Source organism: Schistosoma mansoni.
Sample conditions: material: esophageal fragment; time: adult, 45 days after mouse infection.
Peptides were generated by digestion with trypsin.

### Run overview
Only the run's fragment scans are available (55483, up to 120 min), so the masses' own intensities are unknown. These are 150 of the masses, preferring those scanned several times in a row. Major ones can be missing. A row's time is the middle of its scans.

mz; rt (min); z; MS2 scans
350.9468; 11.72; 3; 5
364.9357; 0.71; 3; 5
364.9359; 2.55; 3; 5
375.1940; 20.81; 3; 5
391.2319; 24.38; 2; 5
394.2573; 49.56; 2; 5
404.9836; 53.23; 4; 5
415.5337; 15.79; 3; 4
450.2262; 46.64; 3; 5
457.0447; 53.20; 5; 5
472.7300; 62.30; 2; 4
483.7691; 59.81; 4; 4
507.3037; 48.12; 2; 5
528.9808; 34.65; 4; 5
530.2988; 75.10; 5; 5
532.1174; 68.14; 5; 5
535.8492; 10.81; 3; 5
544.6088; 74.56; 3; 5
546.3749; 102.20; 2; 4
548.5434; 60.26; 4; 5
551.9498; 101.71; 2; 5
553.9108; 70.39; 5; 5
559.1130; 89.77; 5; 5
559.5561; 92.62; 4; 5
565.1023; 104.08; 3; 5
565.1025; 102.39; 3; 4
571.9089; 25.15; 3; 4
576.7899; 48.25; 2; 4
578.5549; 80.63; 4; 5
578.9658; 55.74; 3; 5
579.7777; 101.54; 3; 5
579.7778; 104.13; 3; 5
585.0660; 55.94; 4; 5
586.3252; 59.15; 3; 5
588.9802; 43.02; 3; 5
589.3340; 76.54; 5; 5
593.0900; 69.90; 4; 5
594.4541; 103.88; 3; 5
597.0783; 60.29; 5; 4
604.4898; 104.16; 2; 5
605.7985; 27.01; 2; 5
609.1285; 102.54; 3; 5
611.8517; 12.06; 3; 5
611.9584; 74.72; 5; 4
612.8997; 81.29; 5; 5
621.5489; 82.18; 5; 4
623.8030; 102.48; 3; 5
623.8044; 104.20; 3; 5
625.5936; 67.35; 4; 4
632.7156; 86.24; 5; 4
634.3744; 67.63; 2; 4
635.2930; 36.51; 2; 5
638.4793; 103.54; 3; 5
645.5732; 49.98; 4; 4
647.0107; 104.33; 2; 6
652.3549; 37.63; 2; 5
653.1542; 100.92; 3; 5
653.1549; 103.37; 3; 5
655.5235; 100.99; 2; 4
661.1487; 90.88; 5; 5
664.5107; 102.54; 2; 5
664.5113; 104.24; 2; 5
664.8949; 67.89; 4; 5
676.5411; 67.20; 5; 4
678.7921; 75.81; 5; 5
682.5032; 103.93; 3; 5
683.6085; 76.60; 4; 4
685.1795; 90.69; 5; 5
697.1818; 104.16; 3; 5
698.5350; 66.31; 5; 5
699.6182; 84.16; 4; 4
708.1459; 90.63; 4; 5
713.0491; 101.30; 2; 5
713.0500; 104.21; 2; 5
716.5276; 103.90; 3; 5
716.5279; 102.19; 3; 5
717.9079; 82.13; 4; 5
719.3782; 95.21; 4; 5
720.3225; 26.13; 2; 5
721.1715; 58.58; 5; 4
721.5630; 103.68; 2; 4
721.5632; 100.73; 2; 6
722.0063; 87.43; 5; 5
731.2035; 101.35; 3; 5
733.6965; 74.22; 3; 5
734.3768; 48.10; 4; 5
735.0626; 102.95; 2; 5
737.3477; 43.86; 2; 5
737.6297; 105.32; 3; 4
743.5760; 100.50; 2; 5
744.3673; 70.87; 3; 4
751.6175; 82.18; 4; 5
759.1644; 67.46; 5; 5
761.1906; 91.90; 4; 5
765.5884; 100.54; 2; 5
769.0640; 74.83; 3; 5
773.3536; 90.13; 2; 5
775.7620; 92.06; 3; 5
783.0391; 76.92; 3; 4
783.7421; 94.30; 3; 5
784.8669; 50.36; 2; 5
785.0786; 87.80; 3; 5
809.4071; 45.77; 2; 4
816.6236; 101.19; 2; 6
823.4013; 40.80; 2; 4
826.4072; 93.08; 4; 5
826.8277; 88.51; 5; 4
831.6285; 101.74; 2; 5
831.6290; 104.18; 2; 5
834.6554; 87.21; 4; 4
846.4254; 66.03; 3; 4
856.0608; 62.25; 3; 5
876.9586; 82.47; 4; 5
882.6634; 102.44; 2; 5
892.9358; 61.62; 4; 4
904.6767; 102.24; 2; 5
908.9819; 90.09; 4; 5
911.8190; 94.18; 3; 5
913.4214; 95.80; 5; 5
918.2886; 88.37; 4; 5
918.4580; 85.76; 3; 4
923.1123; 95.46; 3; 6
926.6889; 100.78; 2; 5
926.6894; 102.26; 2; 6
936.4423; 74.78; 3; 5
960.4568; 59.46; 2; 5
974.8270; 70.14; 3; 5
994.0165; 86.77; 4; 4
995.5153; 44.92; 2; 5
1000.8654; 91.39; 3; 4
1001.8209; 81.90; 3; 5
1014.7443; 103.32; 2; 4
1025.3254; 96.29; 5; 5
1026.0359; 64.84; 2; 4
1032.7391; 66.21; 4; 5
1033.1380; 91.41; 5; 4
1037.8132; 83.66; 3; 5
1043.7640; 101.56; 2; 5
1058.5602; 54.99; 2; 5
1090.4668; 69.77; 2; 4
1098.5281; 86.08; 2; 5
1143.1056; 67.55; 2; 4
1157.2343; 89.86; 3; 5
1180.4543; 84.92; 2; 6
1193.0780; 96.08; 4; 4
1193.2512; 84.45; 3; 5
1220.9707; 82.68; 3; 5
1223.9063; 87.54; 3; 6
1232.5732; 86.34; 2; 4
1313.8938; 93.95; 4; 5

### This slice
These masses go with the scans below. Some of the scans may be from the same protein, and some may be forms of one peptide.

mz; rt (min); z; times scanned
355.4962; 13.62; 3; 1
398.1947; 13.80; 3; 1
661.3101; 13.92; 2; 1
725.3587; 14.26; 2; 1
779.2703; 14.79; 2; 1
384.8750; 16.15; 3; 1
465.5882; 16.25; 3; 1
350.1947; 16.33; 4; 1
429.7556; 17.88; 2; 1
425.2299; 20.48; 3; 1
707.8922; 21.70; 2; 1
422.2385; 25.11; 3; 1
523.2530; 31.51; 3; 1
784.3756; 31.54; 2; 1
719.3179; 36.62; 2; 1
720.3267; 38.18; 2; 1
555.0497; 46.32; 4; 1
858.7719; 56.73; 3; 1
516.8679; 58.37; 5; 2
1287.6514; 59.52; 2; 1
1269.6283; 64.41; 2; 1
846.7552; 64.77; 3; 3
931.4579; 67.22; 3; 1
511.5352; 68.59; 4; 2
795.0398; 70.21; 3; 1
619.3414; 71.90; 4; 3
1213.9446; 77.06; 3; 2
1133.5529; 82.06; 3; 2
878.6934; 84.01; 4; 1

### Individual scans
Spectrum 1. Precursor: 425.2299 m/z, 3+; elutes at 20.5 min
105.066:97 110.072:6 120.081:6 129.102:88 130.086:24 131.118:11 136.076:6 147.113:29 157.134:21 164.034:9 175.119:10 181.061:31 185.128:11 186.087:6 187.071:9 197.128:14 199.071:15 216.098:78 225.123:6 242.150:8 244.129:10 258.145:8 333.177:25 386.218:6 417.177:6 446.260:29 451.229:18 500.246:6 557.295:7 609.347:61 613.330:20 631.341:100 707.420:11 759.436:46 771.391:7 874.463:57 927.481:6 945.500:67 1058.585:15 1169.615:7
Leading candidate: SQIADKGQLGEK
Reliability: confident
Annotation: 129.102 [y1-18], 130.086 [y1-17], 147.113 [y1], 157.134 [internal IA-28], 185.128 [internal IA], 186.087 [internal GQ], 187.071 [internal AD], 199.071 [b2-17], 216.098 [b2], 242.150 [internal QI], 244.129 [internal DK], 258.145 [y2-18], 333.177 [y3], 446.260 [y4], 557.295 [y5-17], 613.330 [y6-18], 631.341 [y6], 759.436 [y7], 874.463 [y8], 927.481 [y9-18], 945.500 [y9], 1058.585 [y10], 1169.615 [y11-17]

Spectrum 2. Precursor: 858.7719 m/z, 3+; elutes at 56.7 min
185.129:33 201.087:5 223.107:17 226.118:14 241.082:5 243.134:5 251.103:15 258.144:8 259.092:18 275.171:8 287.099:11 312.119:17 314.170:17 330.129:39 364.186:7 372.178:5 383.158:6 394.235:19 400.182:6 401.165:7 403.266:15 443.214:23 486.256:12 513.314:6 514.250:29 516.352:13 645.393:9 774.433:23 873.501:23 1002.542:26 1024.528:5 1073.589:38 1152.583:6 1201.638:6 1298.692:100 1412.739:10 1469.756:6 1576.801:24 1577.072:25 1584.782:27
Leading candidate: AIEEAISYLDGNPQAEVEELKQK
Reliability: confident
Annotation: 185.129 [b2], 201.087 [internal EA], 223.107 [internal SY-28], 226.118 [internal PQ], 241.082 [internal EE-18], 243.134 [internal IE], 251.103 [internal SY], 258.144 [y2-17], 259.092 [internal EE], 275.171 [y2], 287.099 [internal DGN], 312.119 [internal EEA-18], 314.170 [b3], 330.129 [internal EEA], 364.186 [internal ISY], 372.178 [internal IEE], 400.182 [internal LDGN], 403.266 [y3], 443.214 [b4], 486.256 [a5], 514.250 [b5], 516.352 [y4], 645.393 [y5], 774.433 [y6], 873.501 [y7], 1002.542 [y8], 1073.589 [y9], 1201.638 [y10], 1298.692 [y11], 1412.739 [y12], 1469.756 [y13], 1584.782 [y14]

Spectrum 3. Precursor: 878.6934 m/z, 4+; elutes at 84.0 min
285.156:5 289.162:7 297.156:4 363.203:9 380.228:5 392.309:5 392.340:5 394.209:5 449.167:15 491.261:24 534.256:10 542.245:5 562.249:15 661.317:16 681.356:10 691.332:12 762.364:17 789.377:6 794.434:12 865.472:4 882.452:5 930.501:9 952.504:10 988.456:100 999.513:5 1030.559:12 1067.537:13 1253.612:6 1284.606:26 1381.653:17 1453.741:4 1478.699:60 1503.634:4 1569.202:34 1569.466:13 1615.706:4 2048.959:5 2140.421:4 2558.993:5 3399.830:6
Leading candidate: AFDDIVQPIISSLYQQSGAPPPAQPETERDEL
Reliability: fairly confident
Annotation: 297.156 [internal PAQ], 363.203 [internal APPP], 394.209 [internal PPAQ], 449.167 [b4], 491.261 [internal PPPAQ], 534.256 [a5], 562.249 [b5], 661.317 [b6], 691.332 [y12^2+], 762.364 [y6], 789.377 [b7], 988.456 [y8], 999.513 [b9], 1284.606 [y11], 1381.653 [y12], 1478.699 [y13]

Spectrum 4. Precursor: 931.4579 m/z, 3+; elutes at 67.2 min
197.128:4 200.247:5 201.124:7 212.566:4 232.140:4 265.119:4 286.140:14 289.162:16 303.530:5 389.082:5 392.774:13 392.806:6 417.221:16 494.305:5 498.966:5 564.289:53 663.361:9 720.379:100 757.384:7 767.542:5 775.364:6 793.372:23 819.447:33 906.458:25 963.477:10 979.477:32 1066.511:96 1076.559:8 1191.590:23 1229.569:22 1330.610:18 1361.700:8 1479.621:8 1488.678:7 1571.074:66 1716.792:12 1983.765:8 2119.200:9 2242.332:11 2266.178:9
Leading candidate: KEDYGTVIGIDLGTTYSC[+57.0215]VGVFQGGR
Reliability: confident
Annotation: 201.124 [internal TV], 232.140 [y2], 265.119 [internal TY], 286.140 [internal GID], 289.162 [y3], 417.221 [y4], 564.289 [y5], 663.361 [y6], 720.379 [y7], 775.364 [b7-18], 793.372 [b7], 819.447 [y8], 906.458 [b8], 963.477 [b9], 979.477 [y9], 1066.511 [y10], 1076.559 [b10], 1191.590 [b11], 1229.569 [y11], 1330.610 [y12], 1361.700 [b13], 1488.678 [y14], 1716.792 [y16]

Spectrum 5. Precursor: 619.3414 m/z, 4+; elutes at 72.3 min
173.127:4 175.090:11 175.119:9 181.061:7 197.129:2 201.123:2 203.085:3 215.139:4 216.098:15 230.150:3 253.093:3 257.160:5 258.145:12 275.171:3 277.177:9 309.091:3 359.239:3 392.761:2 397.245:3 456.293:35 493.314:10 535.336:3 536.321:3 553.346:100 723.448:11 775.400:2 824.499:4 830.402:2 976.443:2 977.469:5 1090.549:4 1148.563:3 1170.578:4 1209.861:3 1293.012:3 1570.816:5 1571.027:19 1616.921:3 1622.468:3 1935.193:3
Leading candidate: AMTKFNHFLGKFDLTGIPPALR
Reliability: fairly confident
Annotation: 175.090 [a2], 175.119 [y1], 197.129 [internal LT-18], 203.085 [b2], 215.139 [internal LT], 230.150 [internal TK], 277.177 [y5^2+], 359.239 [y3], 456.293 [y4], 536.321 [y5-17], 553.346 [y5], 723.448 [y7], 824.499 [y8], 830.402 [b7], 977.469 [b8], 1090.549 [b9]

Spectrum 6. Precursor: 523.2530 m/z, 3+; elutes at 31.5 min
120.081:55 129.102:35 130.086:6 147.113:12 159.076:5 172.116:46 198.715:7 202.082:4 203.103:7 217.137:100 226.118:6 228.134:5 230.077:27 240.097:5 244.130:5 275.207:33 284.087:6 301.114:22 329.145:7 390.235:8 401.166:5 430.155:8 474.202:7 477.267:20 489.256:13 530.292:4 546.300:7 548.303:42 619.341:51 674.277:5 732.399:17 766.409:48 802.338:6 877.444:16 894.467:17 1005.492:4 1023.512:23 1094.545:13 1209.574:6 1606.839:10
Leading candidate: MINDAEQFAASDKK
Reliability: confident
Annotation: 120.081 [imm(F)], 129.102 [y1-18], 130.086 [y1-17], 147.113 [y1], 159.076 [internal AS], 202.082 [internal ND-28], 217.137 [a2], 228.134 [internal IN], 230.077 [internal ND], 244.130 [internal DK], 275.207 [y2], 301.114 [internal NDA], 329.145 [internal AEQ], 390.235 [y3], 430.155 [internal NDAE], 474.202 [b4], 477.267 [y4], 530.292 [y5-18], 548.303 [y5], 619.341 [y6], 674.277 [b6], 766.409 [y7], 802.338 [b7], 877.444 [y8-17], 894.467 [y8], 1005.492 [y9-18], 1023.512 [y9], 1094.545 [y10], 1209.574 [y11]

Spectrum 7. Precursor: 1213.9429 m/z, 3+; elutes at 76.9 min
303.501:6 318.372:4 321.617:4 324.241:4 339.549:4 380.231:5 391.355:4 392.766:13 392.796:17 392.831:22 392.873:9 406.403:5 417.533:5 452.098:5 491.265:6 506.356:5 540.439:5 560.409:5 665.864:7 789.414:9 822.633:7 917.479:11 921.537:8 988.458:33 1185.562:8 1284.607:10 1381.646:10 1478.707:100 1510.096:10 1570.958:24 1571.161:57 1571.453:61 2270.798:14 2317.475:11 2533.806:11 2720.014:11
Relative to scan 3, this peptide measures about 128.06 Da heavier. Shared peaks include scan 3's y8, y11, y12 and y13.
Leading candidate: KAFDDIVQPIISSLYQQSGAPPPAQPETERDEL
Reliability: tentative
Annotation: 491.265 [internal PPPAQ], 789.414 [b7], 917.479 [b8], 988.458 [y8], 1284.607 [y11], 1381.646 [y12], 1478.707 [y13]

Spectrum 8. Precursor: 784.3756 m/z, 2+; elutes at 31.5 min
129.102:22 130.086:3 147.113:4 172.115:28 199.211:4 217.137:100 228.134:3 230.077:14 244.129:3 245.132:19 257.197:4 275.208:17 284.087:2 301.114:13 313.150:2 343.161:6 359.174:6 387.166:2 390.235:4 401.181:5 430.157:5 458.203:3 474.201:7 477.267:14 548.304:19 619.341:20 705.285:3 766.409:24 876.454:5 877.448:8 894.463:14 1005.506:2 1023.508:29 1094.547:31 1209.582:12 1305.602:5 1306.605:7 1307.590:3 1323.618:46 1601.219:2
Same neutral mass as scan 6, at another charge and at about the same time. Shared peaks include scan 6's y4, y5, y6, y7, y8, y9, y10 and y11.
Leading candidate: MINDAEQFAASDKK
Reliability: confident
Annotation: 129.102 [y1-18], 130.086 [y1-17], 147.113 [y1], 217.137 [a2], 228.134 [internal IN], 230.077 [internal ND], 244.129 [internal DK], 245.132 [b2], 257.197 [y2-18], 275.208 [y2], 301.114 [internal NDA], 343.161 [internal IND], 359.174 [b3], 390.235 [y3], 430.157 [internal NDAE], 474.201 [b4], 477.267 [y4], 548.304 [y5], 619.341 [y6], 766.409 [y7], 876.454 [y8-18], 877.448 [y8-17], 894.463 [y8], 1005.506 [y9-18], 1023.508 [y9], 1094.547 [y10], 1209.582 [y11], 1305.602 [y12-18], 1306.605 [y12-18 isotope], 1323.618 [y12]

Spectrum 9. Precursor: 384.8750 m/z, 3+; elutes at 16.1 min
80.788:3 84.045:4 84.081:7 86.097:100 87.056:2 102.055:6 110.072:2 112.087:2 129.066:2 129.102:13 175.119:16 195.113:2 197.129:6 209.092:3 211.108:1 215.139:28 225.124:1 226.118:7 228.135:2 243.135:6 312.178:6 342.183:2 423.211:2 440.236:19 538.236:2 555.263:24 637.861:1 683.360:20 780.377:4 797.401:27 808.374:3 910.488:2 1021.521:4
Leading candidate: IEINKDQHR
Reliability: confident
Annotation: 84.045 [imm(E-18)], 84.081 [imm(K-17)], 86.097 [imm(L/I)], 87.056 [imm(N)], 102.055 [imm(E)], 110.072 [imm(H)], 112.087 [imm(R-17)], 175.119 [y1], 215.139 [a2], 225.124 [b2-18], 228.135 [internal IN], 243.135 [b2], 312.178 [y2], 342.183 [y5^2+], 423.211 [y3-17], 440.236 [y3], 538.236 [y4-17], 555.263 [y4], 683.360 [y5], 780.377 [y6-17], 797.401 [y6], 910.488 [y7], 1021.521 [y8-18]

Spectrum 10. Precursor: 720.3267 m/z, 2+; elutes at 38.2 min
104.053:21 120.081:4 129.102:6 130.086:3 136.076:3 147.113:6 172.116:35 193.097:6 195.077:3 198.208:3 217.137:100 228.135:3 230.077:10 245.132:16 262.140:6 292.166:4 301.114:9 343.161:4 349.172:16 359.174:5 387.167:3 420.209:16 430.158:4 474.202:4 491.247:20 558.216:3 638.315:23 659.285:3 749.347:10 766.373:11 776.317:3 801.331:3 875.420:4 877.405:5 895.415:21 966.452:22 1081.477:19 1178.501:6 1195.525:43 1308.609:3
Against scan 8, this peptide measures about 128.10 Da lighter. Shared peaks include that scan's b2, b3, b4 and y1. Moved by the same mass: that scan's y3 to 262.140 (y2 here), y4 to 349.172 (y3 here), y5 to 420.209 (y4 here), y6 to 491.247 (y5 here), y7 to 638.315 (y6 here).
Leading candidate: MINDAEQFAASDK
Reliability: confident
Annotation: 104.053 [imm(M)], 120.081 [imm(F)], 129.102 [y1-18], 130.086 [y1-17], 147.113 [y1], 217.137 [a2], 228.135 [internal IN], 230.077 [internal ND], 245.132 [b2], 262.140 [y2], 301.114 [internal NDA], 343.161 [internal IND], 349.172 [y3], 359.174 [b3], 420.209 [y4], 430.158 [internal NDAE], 474.202 [b4], 491.247 [y5], 638.315 [y6], 749.347 [y7-17], 766.373 [y7], 877.405 [y8-18], 895.415 [y8], 966.452 [y9], 1081.477 [y10], 1195.525 [y11], 1308.609 [y12]

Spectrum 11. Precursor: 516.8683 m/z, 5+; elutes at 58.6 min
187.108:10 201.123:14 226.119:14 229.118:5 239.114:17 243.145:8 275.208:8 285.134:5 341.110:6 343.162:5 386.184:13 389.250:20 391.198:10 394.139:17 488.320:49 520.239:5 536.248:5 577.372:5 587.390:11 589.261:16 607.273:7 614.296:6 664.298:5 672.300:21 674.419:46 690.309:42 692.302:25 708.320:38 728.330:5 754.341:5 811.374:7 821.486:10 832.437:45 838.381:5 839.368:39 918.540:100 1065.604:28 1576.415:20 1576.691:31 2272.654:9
Leading candidate: KFDESTVQNDITHFPFSVVNKK
Reliability: confident
Annotation: 187.108 [internal SV], 201.123 [internal TV], 229.118 [internal DI], 239.114 [internal TH], 243.145 [internal NK], 275.208 [y2], 285.134 [internal HF], 343.162 [internal NDI], 386.184 [internal THF], 389.250 [y3], 391.198 [b3], 488.320 [y4], 520.239 [b4], 587.390 [y5], 589.261 [b5-18], 607.273 [b5], 674.419 [y6], 690.309 [b6-18], 708.320 [b6], 821.486 [y7], 918.540 [y8], 1065.604 [y9]

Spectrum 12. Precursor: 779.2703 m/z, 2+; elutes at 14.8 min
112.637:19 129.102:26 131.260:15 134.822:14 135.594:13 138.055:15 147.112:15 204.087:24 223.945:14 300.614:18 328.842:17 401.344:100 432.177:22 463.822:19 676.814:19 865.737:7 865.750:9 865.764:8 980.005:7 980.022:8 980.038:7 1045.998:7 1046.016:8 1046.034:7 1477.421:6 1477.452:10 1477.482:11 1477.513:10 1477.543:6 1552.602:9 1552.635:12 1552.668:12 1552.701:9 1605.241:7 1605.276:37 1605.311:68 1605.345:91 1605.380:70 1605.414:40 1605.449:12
Leading candidate: not identified

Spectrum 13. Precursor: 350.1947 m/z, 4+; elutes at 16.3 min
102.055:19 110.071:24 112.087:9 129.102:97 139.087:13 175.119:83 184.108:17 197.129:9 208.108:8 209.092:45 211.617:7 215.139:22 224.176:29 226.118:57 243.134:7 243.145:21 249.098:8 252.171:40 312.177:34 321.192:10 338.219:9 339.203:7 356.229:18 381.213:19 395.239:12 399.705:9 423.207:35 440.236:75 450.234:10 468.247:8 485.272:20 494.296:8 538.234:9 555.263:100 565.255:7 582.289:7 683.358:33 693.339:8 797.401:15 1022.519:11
Leading candidate: NKIEINKDQHR selected as M+3
Reliability: confident
Annotation: 102.055 [imm(E)], 110.071 [imm(H)], 112.087 [imm(R-17)], 175.119 [y1], 215.139 [internal IE-28], 226.118 [b2-17], 243.134 [internal IE], 243.145 [b2], 312.177 [y2], 338.219 [b3-18], 339.203 [b3-17], 356.229 [b3], 423.207 [y3-17], 440.236 [y3], 468.247 [b4-17], 485.272 [b4], 538.234 [y4-17], 555.263 [y4], 683.358 [y5], 797.401 [y6]

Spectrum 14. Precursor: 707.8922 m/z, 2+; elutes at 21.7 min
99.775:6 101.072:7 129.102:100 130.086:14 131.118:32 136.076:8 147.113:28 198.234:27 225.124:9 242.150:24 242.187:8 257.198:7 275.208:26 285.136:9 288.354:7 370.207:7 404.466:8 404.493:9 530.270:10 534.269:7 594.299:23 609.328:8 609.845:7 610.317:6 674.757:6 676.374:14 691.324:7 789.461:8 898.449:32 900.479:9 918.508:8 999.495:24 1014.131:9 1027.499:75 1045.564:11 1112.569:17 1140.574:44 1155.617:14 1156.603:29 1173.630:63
Leading candidate: LQQQQLHELKK, carrying a sodium ion in place of a proton (+21.982 Da) at an undetermined site
Reliability: fairly confident
Annotation: 101.072 [imm(Q)], 129.102 [y1-18], 130.086 [y1-17], 147.113 [y1], 225.124 [b2-17], 242.150 [b2], 242.187 [internal LK], 257.198 [y2-18], 275.208 [y2], 370.207 [b3], 530.270 [internal HE[+21.9819]LK], 676.374 [y5], 789.461 [y6], 900.479 [y7-17], 999.495 [a8], 1027.499 [b8], 1045.564 [y8], 1140.574 [b9], 1155.617 [y9-18], 1156.603 [y9-17], 1173.630 [y9]

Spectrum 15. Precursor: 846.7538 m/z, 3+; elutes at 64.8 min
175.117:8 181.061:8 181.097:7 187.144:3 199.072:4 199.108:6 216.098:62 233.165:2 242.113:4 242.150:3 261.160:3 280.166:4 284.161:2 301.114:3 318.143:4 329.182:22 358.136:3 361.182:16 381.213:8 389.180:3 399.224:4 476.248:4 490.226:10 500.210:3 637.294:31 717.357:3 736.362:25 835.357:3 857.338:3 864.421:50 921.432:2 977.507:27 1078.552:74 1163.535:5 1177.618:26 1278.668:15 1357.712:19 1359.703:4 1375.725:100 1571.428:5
Leading candidate: SQIFSTAADNQPTVTIQVFEGER
Reliability: confident
Annotation: 175.117 [y1], 181.097 [y3^2+], 199.072 [b2-17], 199.108 [internal PT], 216.098 [b2], 233.165 [internal IF-28], 242.150 [internal QI], 261.160 [internal IF], 301.114 [internal ADN], 329.182 [b3], 358.136 [internal DNQ], 361.182 [y3], 399.224 [internal PTVT], 476.248 [b4], 490.226 [y4], 637.294 [y5], 717.357 [b7-18], 736.362 [y6], 864.421 [y7], 921.432 [b9], 977.507 [y8], 1078.552 [y9], 1163.535 [b11], 1177.618 [y10], 1278.668 [y11], 1357.712 [y12-18], 1375.725 [y12]

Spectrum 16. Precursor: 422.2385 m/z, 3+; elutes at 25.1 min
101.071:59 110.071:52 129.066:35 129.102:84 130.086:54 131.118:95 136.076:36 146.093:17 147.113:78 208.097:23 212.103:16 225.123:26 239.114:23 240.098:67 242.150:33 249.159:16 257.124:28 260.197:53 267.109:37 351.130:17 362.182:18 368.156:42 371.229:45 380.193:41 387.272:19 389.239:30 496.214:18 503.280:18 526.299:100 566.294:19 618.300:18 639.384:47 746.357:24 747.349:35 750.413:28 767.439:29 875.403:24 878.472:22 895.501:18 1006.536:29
Against scan 14, the neutral mass is about 150.08 Da lighter. Recurring here: scan 14's b2 and y1. Moved by the same mass: scan 14's y5 to 526.299 (y4 here), y6 to 639.384 (y5 here), y8 to 895.501 (y7 here).
Leading candidate: LQQQQLHELK
Reliability: confident
Annotation: 101.071 [imm(Q)], 110.071 [imm(H)], 129.102 [y1-18], 130.086 [y1-17], 147.113 [y1], 225.123 [b2-17], 239.114 [internal HE-28], 242.150 [b2], 257.124 [internal QQ], 260.197 [y2], 267.109 [internal HE], 362.182 [internal LHE-18], 371.229 [y3-18], 380.193 [internal LHE], 389.239 [y3], 503.280 [y8-18^2+], 526.299 [y4], 639.384 [y5], 750.413 [y6-17], 767.439 [y6], 878.472 [y7-17], 895.501 [y7], 1006.536 [y8-17]

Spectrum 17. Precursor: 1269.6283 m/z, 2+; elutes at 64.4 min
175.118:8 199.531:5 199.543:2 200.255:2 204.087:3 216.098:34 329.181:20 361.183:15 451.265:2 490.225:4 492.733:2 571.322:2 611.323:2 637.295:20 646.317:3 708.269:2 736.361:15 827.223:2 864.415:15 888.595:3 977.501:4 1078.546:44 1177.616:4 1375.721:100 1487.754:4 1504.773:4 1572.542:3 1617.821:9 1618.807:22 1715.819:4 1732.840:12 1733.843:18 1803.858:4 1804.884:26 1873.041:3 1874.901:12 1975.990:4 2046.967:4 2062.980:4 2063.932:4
The same neutral mass as scan 15, in a different charge state and at about the same time. Shared peaks include scan 15's y4, y5, y6, y7, y8, y9, y10 and y12.
Leading candidate: SQIFSTAADNQPTVTIQVFEGER
Reliability: confident
Annotation: 175.118 [y1], 216.098 [b2], 329.181 [b3], 361.183 [y3], 490.225 [y4], 637.295 [y5], 646.317 [b6-18], 736.361 [y6], 864.415 [y7], 977.501 [y8], 1078.546 [y9], 1177.616 [y10], 1375.721 [y12], 1617.821 [y14], 1715.819 [y15-17], 1732.840 [y15], 1733.843 [y15 isotope], 1803.858 [y16], 1874.901 [y17], 1975.990 [y18], 2062.980 [y19]

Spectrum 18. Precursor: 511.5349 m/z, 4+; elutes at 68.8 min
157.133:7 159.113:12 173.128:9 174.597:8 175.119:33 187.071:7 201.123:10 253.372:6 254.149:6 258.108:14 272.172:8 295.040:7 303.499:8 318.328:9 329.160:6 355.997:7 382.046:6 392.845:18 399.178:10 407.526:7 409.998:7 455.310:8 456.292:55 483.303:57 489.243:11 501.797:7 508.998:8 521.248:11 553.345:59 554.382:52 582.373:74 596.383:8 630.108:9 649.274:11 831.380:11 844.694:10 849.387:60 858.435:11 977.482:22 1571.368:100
Leading candidate: VRLNVLADALKSIC[+57.0215]NAER selected as M+1
Reliability: leaning
Annotation: 175.119 [y1], 258.108 [internal ADA], 455.310 [a4], 483.303 [b4], 489.243 [y4], 582.373 [b5], 649.274 [y5], 831.380 [y7-18], 849.387 [y7], 977.482 [y8]

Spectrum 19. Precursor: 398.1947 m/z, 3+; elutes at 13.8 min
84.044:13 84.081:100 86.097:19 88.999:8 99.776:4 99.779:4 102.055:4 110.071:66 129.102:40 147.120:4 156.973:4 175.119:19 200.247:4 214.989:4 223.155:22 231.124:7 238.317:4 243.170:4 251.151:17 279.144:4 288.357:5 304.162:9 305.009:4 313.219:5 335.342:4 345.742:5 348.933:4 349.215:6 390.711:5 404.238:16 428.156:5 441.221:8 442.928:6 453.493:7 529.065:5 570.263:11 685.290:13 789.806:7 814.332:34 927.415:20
Leading candidate: KHLEDEHER
Reliability: confident
Annotation: 84.044 [imm(E-18)], 84.081 [imm(K-17)], 86.097 [imm(L/I)], 102.055 [imm(E)], 110.071 [imm(H)], 175.119 [y1], 304.162 [y2], 441.221 [y3], 570.263 [y4], 685.290 [y5], 814.332 [y6], 927.415 [y7]

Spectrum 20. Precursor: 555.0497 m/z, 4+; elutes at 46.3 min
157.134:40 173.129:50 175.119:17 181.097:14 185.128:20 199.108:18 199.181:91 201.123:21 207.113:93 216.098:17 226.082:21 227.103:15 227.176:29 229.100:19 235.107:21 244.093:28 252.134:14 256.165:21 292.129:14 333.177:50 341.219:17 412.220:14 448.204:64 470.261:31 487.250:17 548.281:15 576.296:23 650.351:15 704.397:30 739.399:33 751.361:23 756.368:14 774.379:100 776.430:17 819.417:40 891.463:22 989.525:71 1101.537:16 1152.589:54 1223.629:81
Leading candidate: IINEPTAAAIAYGLDKKDGEK
Reliability: confident
Annotation: 157.134 [internal AI-28], 181.097 [internal PT-18], 185.128 [internal AI], 199.108 [internal PT], 199.181 [a2], 207.113 [internal AY-28], 216.098 [internal NE-28], 226.082 [internal NE-18], 227.103 [internal EP], 227.176 [b2], 235.107 [internal AY], 244.093 [internal NE], 256.165 [internal AAI], 292.129 [internal AYG], 333.177 [y3], 341.219 [b3], 412.220 [internal PTAAA], 448.204 [y4], 470.261 [b4], 487.250 [internal DKKD], 576.296 [y5], 650.351 [b6-18], 704.397 [y6], 739.399 [b7], 819.417 [y7], 989.525 [y9], 1152.589 [y10], 1223.629 [y11]

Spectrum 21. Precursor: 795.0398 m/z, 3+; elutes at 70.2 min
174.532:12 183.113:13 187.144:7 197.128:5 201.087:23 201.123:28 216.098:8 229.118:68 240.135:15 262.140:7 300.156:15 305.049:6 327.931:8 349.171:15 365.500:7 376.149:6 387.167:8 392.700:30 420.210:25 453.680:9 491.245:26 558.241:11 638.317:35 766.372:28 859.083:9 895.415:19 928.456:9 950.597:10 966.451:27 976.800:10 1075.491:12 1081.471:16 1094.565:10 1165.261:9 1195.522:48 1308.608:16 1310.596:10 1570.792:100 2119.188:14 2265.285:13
Against scan 10, the neutral mass is about 943.46 Da heavier. Recurring here: scan 10's y5, y6, y7, y8, y9, y10, y11 and y12.
Leading candidate: LDAEEIEKM[+15.9949]INDAEQFAASDK
Reliability: confident
Annotation: 201.087 [internal AE], 201.123 [a2], 229.118 [b2], 262.140 [y2], 300.156 [b3], 349.171 [y3], 420.210 [y4], 491.245 [y5], 558.241 [b5], 638.317 [y6], 766.372 [y7], 895.415 [y8], 928.456 [b8], 966.451 [y9], 1075.491 [b9], 1081.471 [y10], 1195.522 [y11], 1308.608 [y12]

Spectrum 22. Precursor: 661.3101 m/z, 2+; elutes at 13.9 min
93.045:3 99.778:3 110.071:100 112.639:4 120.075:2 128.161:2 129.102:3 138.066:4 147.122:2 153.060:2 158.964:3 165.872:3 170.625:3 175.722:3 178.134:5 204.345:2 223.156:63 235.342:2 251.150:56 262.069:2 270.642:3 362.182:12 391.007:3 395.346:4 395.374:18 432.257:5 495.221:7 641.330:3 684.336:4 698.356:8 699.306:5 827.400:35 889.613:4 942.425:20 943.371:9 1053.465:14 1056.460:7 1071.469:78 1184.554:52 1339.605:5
Leading candidate: HLEDEHEREK
Reliability: confident
Annotation: 110.071 [imm(H)], 129.102 [y1-18], 223.156 [a2], 251.150 [b2], 362.182 [b3-18], 432.257 [y3], 495.221 [b4], 698.356 [y5], 827.400 [y6], 942.425 [y7], 1053.465 [y8-18], 1071.469 [y8], 1184.554 [y9]

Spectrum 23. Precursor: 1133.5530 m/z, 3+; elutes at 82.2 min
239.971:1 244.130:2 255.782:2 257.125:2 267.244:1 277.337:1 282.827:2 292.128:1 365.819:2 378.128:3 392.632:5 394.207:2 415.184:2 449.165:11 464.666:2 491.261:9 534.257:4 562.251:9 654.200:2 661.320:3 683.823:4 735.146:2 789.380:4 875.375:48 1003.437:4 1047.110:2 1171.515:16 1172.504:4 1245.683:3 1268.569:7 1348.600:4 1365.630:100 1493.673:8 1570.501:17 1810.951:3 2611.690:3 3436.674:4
Compared with scan 3, the neutral mass is about 113.11 Da lighter. Recurring here: scan 3's b4, b5, b6 and b7. Moved by the same mass: scan 3's y11 to 1171.515 (y10 here), y12 to 1268.569 (y11 here).
Leading candidate: AFDDIVQPIISSLYQQSGAPPPAQPETERDE
Reliability: fairly confident
Annotation: 257.125 [internal QQ], 292.128 [internal YQ], 378.128 [internal FDD], 394.207 [internal PPAQ], 449.165 [b4], 491.261 [internal PPPAQ], 534.257 [a5], 562.251 [b5], 661.320 [b6], 789.380 [b7], 875.375 [y7], 1003.437 [y8], 1171.515 [y10], 1268.569 [y11], 1348.600 [y12-17], 1365.630 [y12], 1493.673 [y14]

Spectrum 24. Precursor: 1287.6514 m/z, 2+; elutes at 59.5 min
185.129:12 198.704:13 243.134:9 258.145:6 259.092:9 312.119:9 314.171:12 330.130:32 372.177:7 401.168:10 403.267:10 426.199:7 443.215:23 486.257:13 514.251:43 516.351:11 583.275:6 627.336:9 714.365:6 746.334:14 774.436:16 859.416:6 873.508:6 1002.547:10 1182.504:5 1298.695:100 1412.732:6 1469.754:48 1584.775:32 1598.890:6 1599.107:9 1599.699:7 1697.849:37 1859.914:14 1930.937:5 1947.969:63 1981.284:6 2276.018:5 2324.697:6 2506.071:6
Same neutral mass as scan 2, in a different charge state, but 3 min later. The peaks in common include that scan's y4, y6, y7, y8, y11, y12, y13 and y14.
Leading candidate: AIEEAISYLDGNPQAEVEELKQK
Reliability: confident
Annotation: 185.129 [b2], 243.134 [internal IE], 258.145 [y2-17], 259.092 [internal EE], 312.119 [internal EEA-18], 314.171 [b3], 330.130 [internal EEA], 372.177 [internal IEE], 403.267 [y3], 426.199 [internal PQAE], 443.215 [b4], 486.257 [a5], 514.251 [b5], 516.351 [y4], 627.336 [b6], 714.365 [b7], 774.436 [y6], 859.416 [b8-18], 873.508 [y7], 1002.547 [y8], 1298.695 [y11], 1412.732 [y12], 1469.754 [y13], 1584.775 [y14], 1930.937 [y17-17], 1947.969 [y17]

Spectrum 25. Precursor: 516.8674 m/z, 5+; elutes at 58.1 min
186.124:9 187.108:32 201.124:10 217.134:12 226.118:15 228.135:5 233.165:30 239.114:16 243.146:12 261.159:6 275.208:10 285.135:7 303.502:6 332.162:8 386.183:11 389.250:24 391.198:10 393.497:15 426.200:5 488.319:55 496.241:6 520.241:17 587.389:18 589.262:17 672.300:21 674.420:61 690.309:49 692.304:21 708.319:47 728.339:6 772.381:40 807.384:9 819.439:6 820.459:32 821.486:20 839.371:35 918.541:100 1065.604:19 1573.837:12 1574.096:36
Same precursor as scan 11. Recurring here: that scan's y2, y3, y4, y5, y6, y7, y8 and y9.
Leading candidate: KFDESTVQNDITHFPFSVVNKK
Reliability: confident
Annotation: 187.108 [internal SV], 201.124 [internal TV], 228.135 [internal VQ], 239.114 [internal TH], 243.146 [internal NK], 275.208 [y2], 285.135 [internal HF], 332.162 [internal PFS], 386.183 [internal THF], 389.250 [y3], 391.198 [b3], 488.319 [y4], 520.241 [b4], 587.389 [y5], 589.262 [b5-18], 674.420 [y6], 690.309 [b6-18], 708.319 [b6], 807.384 [b7], 821.486 [y7], 918.541 [y8], 1065.604 [y9]

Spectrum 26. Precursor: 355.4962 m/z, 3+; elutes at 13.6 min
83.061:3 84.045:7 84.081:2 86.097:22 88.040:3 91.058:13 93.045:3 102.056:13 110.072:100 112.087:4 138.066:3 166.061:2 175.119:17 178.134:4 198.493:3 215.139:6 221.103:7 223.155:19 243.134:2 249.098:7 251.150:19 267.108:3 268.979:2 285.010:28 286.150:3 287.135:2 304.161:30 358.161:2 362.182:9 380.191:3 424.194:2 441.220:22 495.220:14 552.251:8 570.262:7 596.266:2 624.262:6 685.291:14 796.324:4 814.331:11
Relative to scan 19, this peptide measures about 128.10 Da lighter. Recurring here: that scan's y1, y2, y3, y4, y5 and y6.
Leading candidate: HLEDEHER
Reliability: confident
Annotation: 84.045 [imm(E-18)], 86.097 [imm(L/I)], 88.040 [imm(D)], 102.056 [imm(E)], 110.072 [imm(H)], 112.087 [imm(R-17)], 175.119 [y1], 215.139 [internal LE-28], 223.155 [a2], 243.134 [internal LE], 249.098 [internal EH-18], 251.150 [b2], 267.108 [internal EH], 286.150 [y2-18], 287.135 [y2-17], 304.161 [y2], 358.161 [internal LED], 362.182 [b3-18], 380.191 [b3], 424.194 [y3-17], 441.220 [y3], 495.220 [b4], 552.251 [y4-18], 570.262 [y4], 596.266 [a5], 624.262 [b5], 685.291 [y5], 796.324 [y6-18], 814.331 [y6]

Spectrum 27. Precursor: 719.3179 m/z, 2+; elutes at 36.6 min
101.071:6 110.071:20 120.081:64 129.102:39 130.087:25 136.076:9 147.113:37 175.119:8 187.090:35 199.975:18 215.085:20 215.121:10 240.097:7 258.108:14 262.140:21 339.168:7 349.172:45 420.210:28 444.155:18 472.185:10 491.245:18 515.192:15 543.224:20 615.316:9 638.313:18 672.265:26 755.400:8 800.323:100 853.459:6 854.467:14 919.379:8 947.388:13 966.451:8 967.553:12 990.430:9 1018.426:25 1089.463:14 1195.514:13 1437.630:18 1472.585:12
Leading candidate: M[+15.9949]IND[-18.0106]AEQFAASDK
Reliability: tentative
Annotation: 101.071 [imm(Q)], 120.081 [imm(F)], 129.102 [y1-18], 130.087 [y1-17], 147.113 [y1], 240.097 [internal EQ-18], 258.108 [internal EQ], 262.140 [y2], 349.172 [y3], 420.210 [y4], 472.185 [b4], 491.245 [y5], 543.224 [b5], 638.313 [y6], 672.265 [b6], 800.323 [b7], 947.388 [b8], 966.451 [y9], 990.430 [a9], 1018.426 [b9], 1089.463 [b10], 1437.630 [precursor]

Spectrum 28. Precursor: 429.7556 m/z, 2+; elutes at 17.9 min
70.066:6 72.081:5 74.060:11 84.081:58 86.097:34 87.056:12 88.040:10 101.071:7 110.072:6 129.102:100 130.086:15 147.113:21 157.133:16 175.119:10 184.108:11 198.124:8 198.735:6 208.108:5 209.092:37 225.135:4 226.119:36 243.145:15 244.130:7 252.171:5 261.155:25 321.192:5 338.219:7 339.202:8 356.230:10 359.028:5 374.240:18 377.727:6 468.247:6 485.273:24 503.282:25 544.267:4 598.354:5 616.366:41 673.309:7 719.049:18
Leading candidate: NKIEINK
Reliability: confident
Annotation: 84.081 [imm(K-17)], 86.097 [imm(L/I)], 87.056 [a1], 129.102 [y1-18], 130.086 [y1-17], 147.113 [y1], 225.135 [b2-18], 226.119 [b2-17], 243.145 [b2], 244.130 [y2-17], 261.155 [y2], 338.219 [b3-18], 339.202 [b3-17], 356.230 [b3], 374.240 [y3], 468.247 [b4-17], 485.273 [b4], 503.282 [y4], 598.354 [b5], 616.366 [y5]

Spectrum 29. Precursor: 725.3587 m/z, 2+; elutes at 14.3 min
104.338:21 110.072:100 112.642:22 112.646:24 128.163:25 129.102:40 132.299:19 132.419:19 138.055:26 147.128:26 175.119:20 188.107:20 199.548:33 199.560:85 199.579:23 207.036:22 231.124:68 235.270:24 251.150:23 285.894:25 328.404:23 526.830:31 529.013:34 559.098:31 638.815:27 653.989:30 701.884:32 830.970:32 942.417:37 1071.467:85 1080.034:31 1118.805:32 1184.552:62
Compared with scan 22, the neutral mass is about 128.10 Da heavier. Recurring here: that scan's y7, y8 and y9.
Leading candidate: KHLEDEHEREK
Reliability: fairly confident
Annotation: 110.072 [imm(H)], 129.102 [y1-18], 942.417 [y7], 1071.467 [y8], 1184.552 [y9]

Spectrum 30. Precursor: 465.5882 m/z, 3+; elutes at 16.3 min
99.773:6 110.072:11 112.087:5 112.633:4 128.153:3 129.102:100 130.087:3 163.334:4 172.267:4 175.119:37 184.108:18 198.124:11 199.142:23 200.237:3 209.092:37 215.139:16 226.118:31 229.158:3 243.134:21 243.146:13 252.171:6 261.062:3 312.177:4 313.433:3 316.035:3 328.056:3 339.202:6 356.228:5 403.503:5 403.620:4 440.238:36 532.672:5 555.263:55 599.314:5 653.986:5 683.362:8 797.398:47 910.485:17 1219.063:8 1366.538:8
Relative to scan 9, this peptide measures about 242.14 Da heavier. The peaks in common include scan 9's y1, y2, y3, y4, y5, y6 and y7.
Leading candidate: NKIEINKDQHR
Reliability: confident
Annotation: 110.072 [imm(H)], 112.087 [imm(R-17)], 175.119 [y1], 215.139 [internal IE-28], 226.118 [b2-17], 243.134 [internal IE], 243.146 [b2], 312.177 [y2], 339.202 [b3-17], 356.228 [b3], 440.238 [y3], 555.263 [y4], 683.362 [y5], 797.398 [y6], 910.485 [y7]

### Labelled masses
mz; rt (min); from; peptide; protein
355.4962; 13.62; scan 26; HLEDEHER; ATP synthase F1 subunit epsilon (G4VN13)
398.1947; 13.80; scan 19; KHLEDEHER; ATP synthase F1 subunit epsilon (G4VN13)
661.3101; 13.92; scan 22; HLEDEHEREK; ATP synthase F1 subunit epsilon (G4VN13)
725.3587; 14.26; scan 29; KHLEDEHEREK; ATP synthase F1 subunit epsilon (G4VN13)
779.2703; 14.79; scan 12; unknown; -
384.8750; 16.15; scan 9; IEINKDQHR; Putative heat shock protein 70 (Hsp70) (G4V910)
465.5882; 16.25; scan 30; NKIEINKDQHR; Putative heat shock protein 70 (Hsp70) (G4V910)
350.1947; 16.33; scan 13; NKIEINKDQHR selected as M+3; Putative heat shock protein 70 (Hsp70) (G4V910)
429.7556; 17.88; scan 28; NKIEINK; Putative heat shock protein 70 (Hsp70) (G4V910)
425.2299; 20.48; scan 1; SQIADKGQLGEK; Putative heat shock protein 70 (Hsp70) (G4V910)
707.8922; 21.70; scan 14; LQQQQLHELKK + a sodium ion in place of a proton (+21.982 Da) (site open); ATP synthase F1 subunit epsilon (G4VN13)
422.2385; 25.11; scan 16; LQQQQLHELK; ATP synthase F1 subunit epsilon (G4VN13)
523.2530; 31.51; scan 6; MINDAEQFAASDKK; Putative heat shock protein 70 (Hsp70) (G4V910)
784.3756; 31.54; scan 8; MINDAEQFAASDKK; Putative heat shock protein 70 (Hsp70) (G4V910)
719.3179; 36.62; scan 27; M[+15.9949]IND[-18.0106]AEQFAASDK (only a guess); Putative heat shock protein 70 (Hsp70) (G4V910), if the peptide is right
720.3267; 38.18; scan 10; MINDAEQFAASDK; Putative heat shock protein 70 (Hsp70) (G4V910)
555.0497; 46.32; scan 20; IINEPTAAAIAYGLDKKDGEK; Putative heat shock protein 70 (Hsp70) (G4V910)
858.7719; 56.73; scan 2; AIEEAISYLDGNPQAEVEELKQK; Putative heat shock protein 70 (Hsp70) (G4V910)
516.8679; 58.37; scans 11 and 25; KFDESTVQNDITHFPFSVVNKK; Putative heat shock protein 70 (Hsp70) (G4V910)
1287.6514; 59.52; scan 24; AIEEAISYLDGNPQAEVEELKQK; Putative heat shock protein 70 (Hsp70) (G4V910)
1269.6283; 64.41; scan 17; SQIFSTAADNQPTVTIQVFEGER; Putative heat shock protein 70 (Hsp70) (G4V910)
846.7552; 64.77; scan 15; SQIFSTAADNQPTVTIQVFEGER; Putative heat shock protein 70 (Hsp70) (G4V910)
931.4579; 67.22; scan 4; KEDYGTVIGIDLGTTYSC[+57.0215]VGVFQGGR; Putative heat shock protein 70 (Hsp70) (G4V910)
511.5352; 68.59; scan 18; VRLNVLADALKSIC[+57.0215]NAER selected as M+1 (uncertain); Putative 30s ribosomal protein S8 (G4VGR1), if the peptide is right
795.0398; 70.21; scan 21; LDAEEIEKM[+15.9949]INDAEQFAASDK; Putative heat shock protein 70 (Hsp70) (G4V910)
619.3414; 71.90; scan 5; AMTKFNHFLGKFDLTGIPPALR; Putative heat shock protein 70 (Hsp70) (G4V910)
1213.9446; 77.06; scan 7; KAFDDIVQPIISSLYQQSGAPPPAQPETERDEL (uncertain); Putative heat shock protein 70 (Hsp70) (G4V910), if the peptide is right
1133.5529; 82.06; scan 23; AFDDIVQPIISSLYQQSGAPPPAQPETERDE; Putative heat shock protein 70 (Hsp70) (G4V910)
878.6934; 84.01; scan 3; AFDDIVQPIISSLYQQSGAPPPAQPETERDEL; Putative heat shock protein 70 (Hsp70) (G4V910)

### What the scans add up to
- Scans 1, 2, 3, 4, 5, 6, 8, 9, 10, 11, 13, 15, 17, 20, 21, 23, 24, 25, 28 and 30: 15 peptides of Putative heat shock protein 70 (Hsp70) (G4V910). These scans cover residues 21-46, 99-120, 194-214, 443-487, 517-549, 569-580, 592-614 and 617-648 of its 648 residues. Scans 7 and 27 may belong here too.
- Scans 14, 16, 19, 22, 26 and 29: 6 peptides of ATP synthase F1 subunit epsilon (G4VN13). These scans cover residues 75-95 of its 119 residues.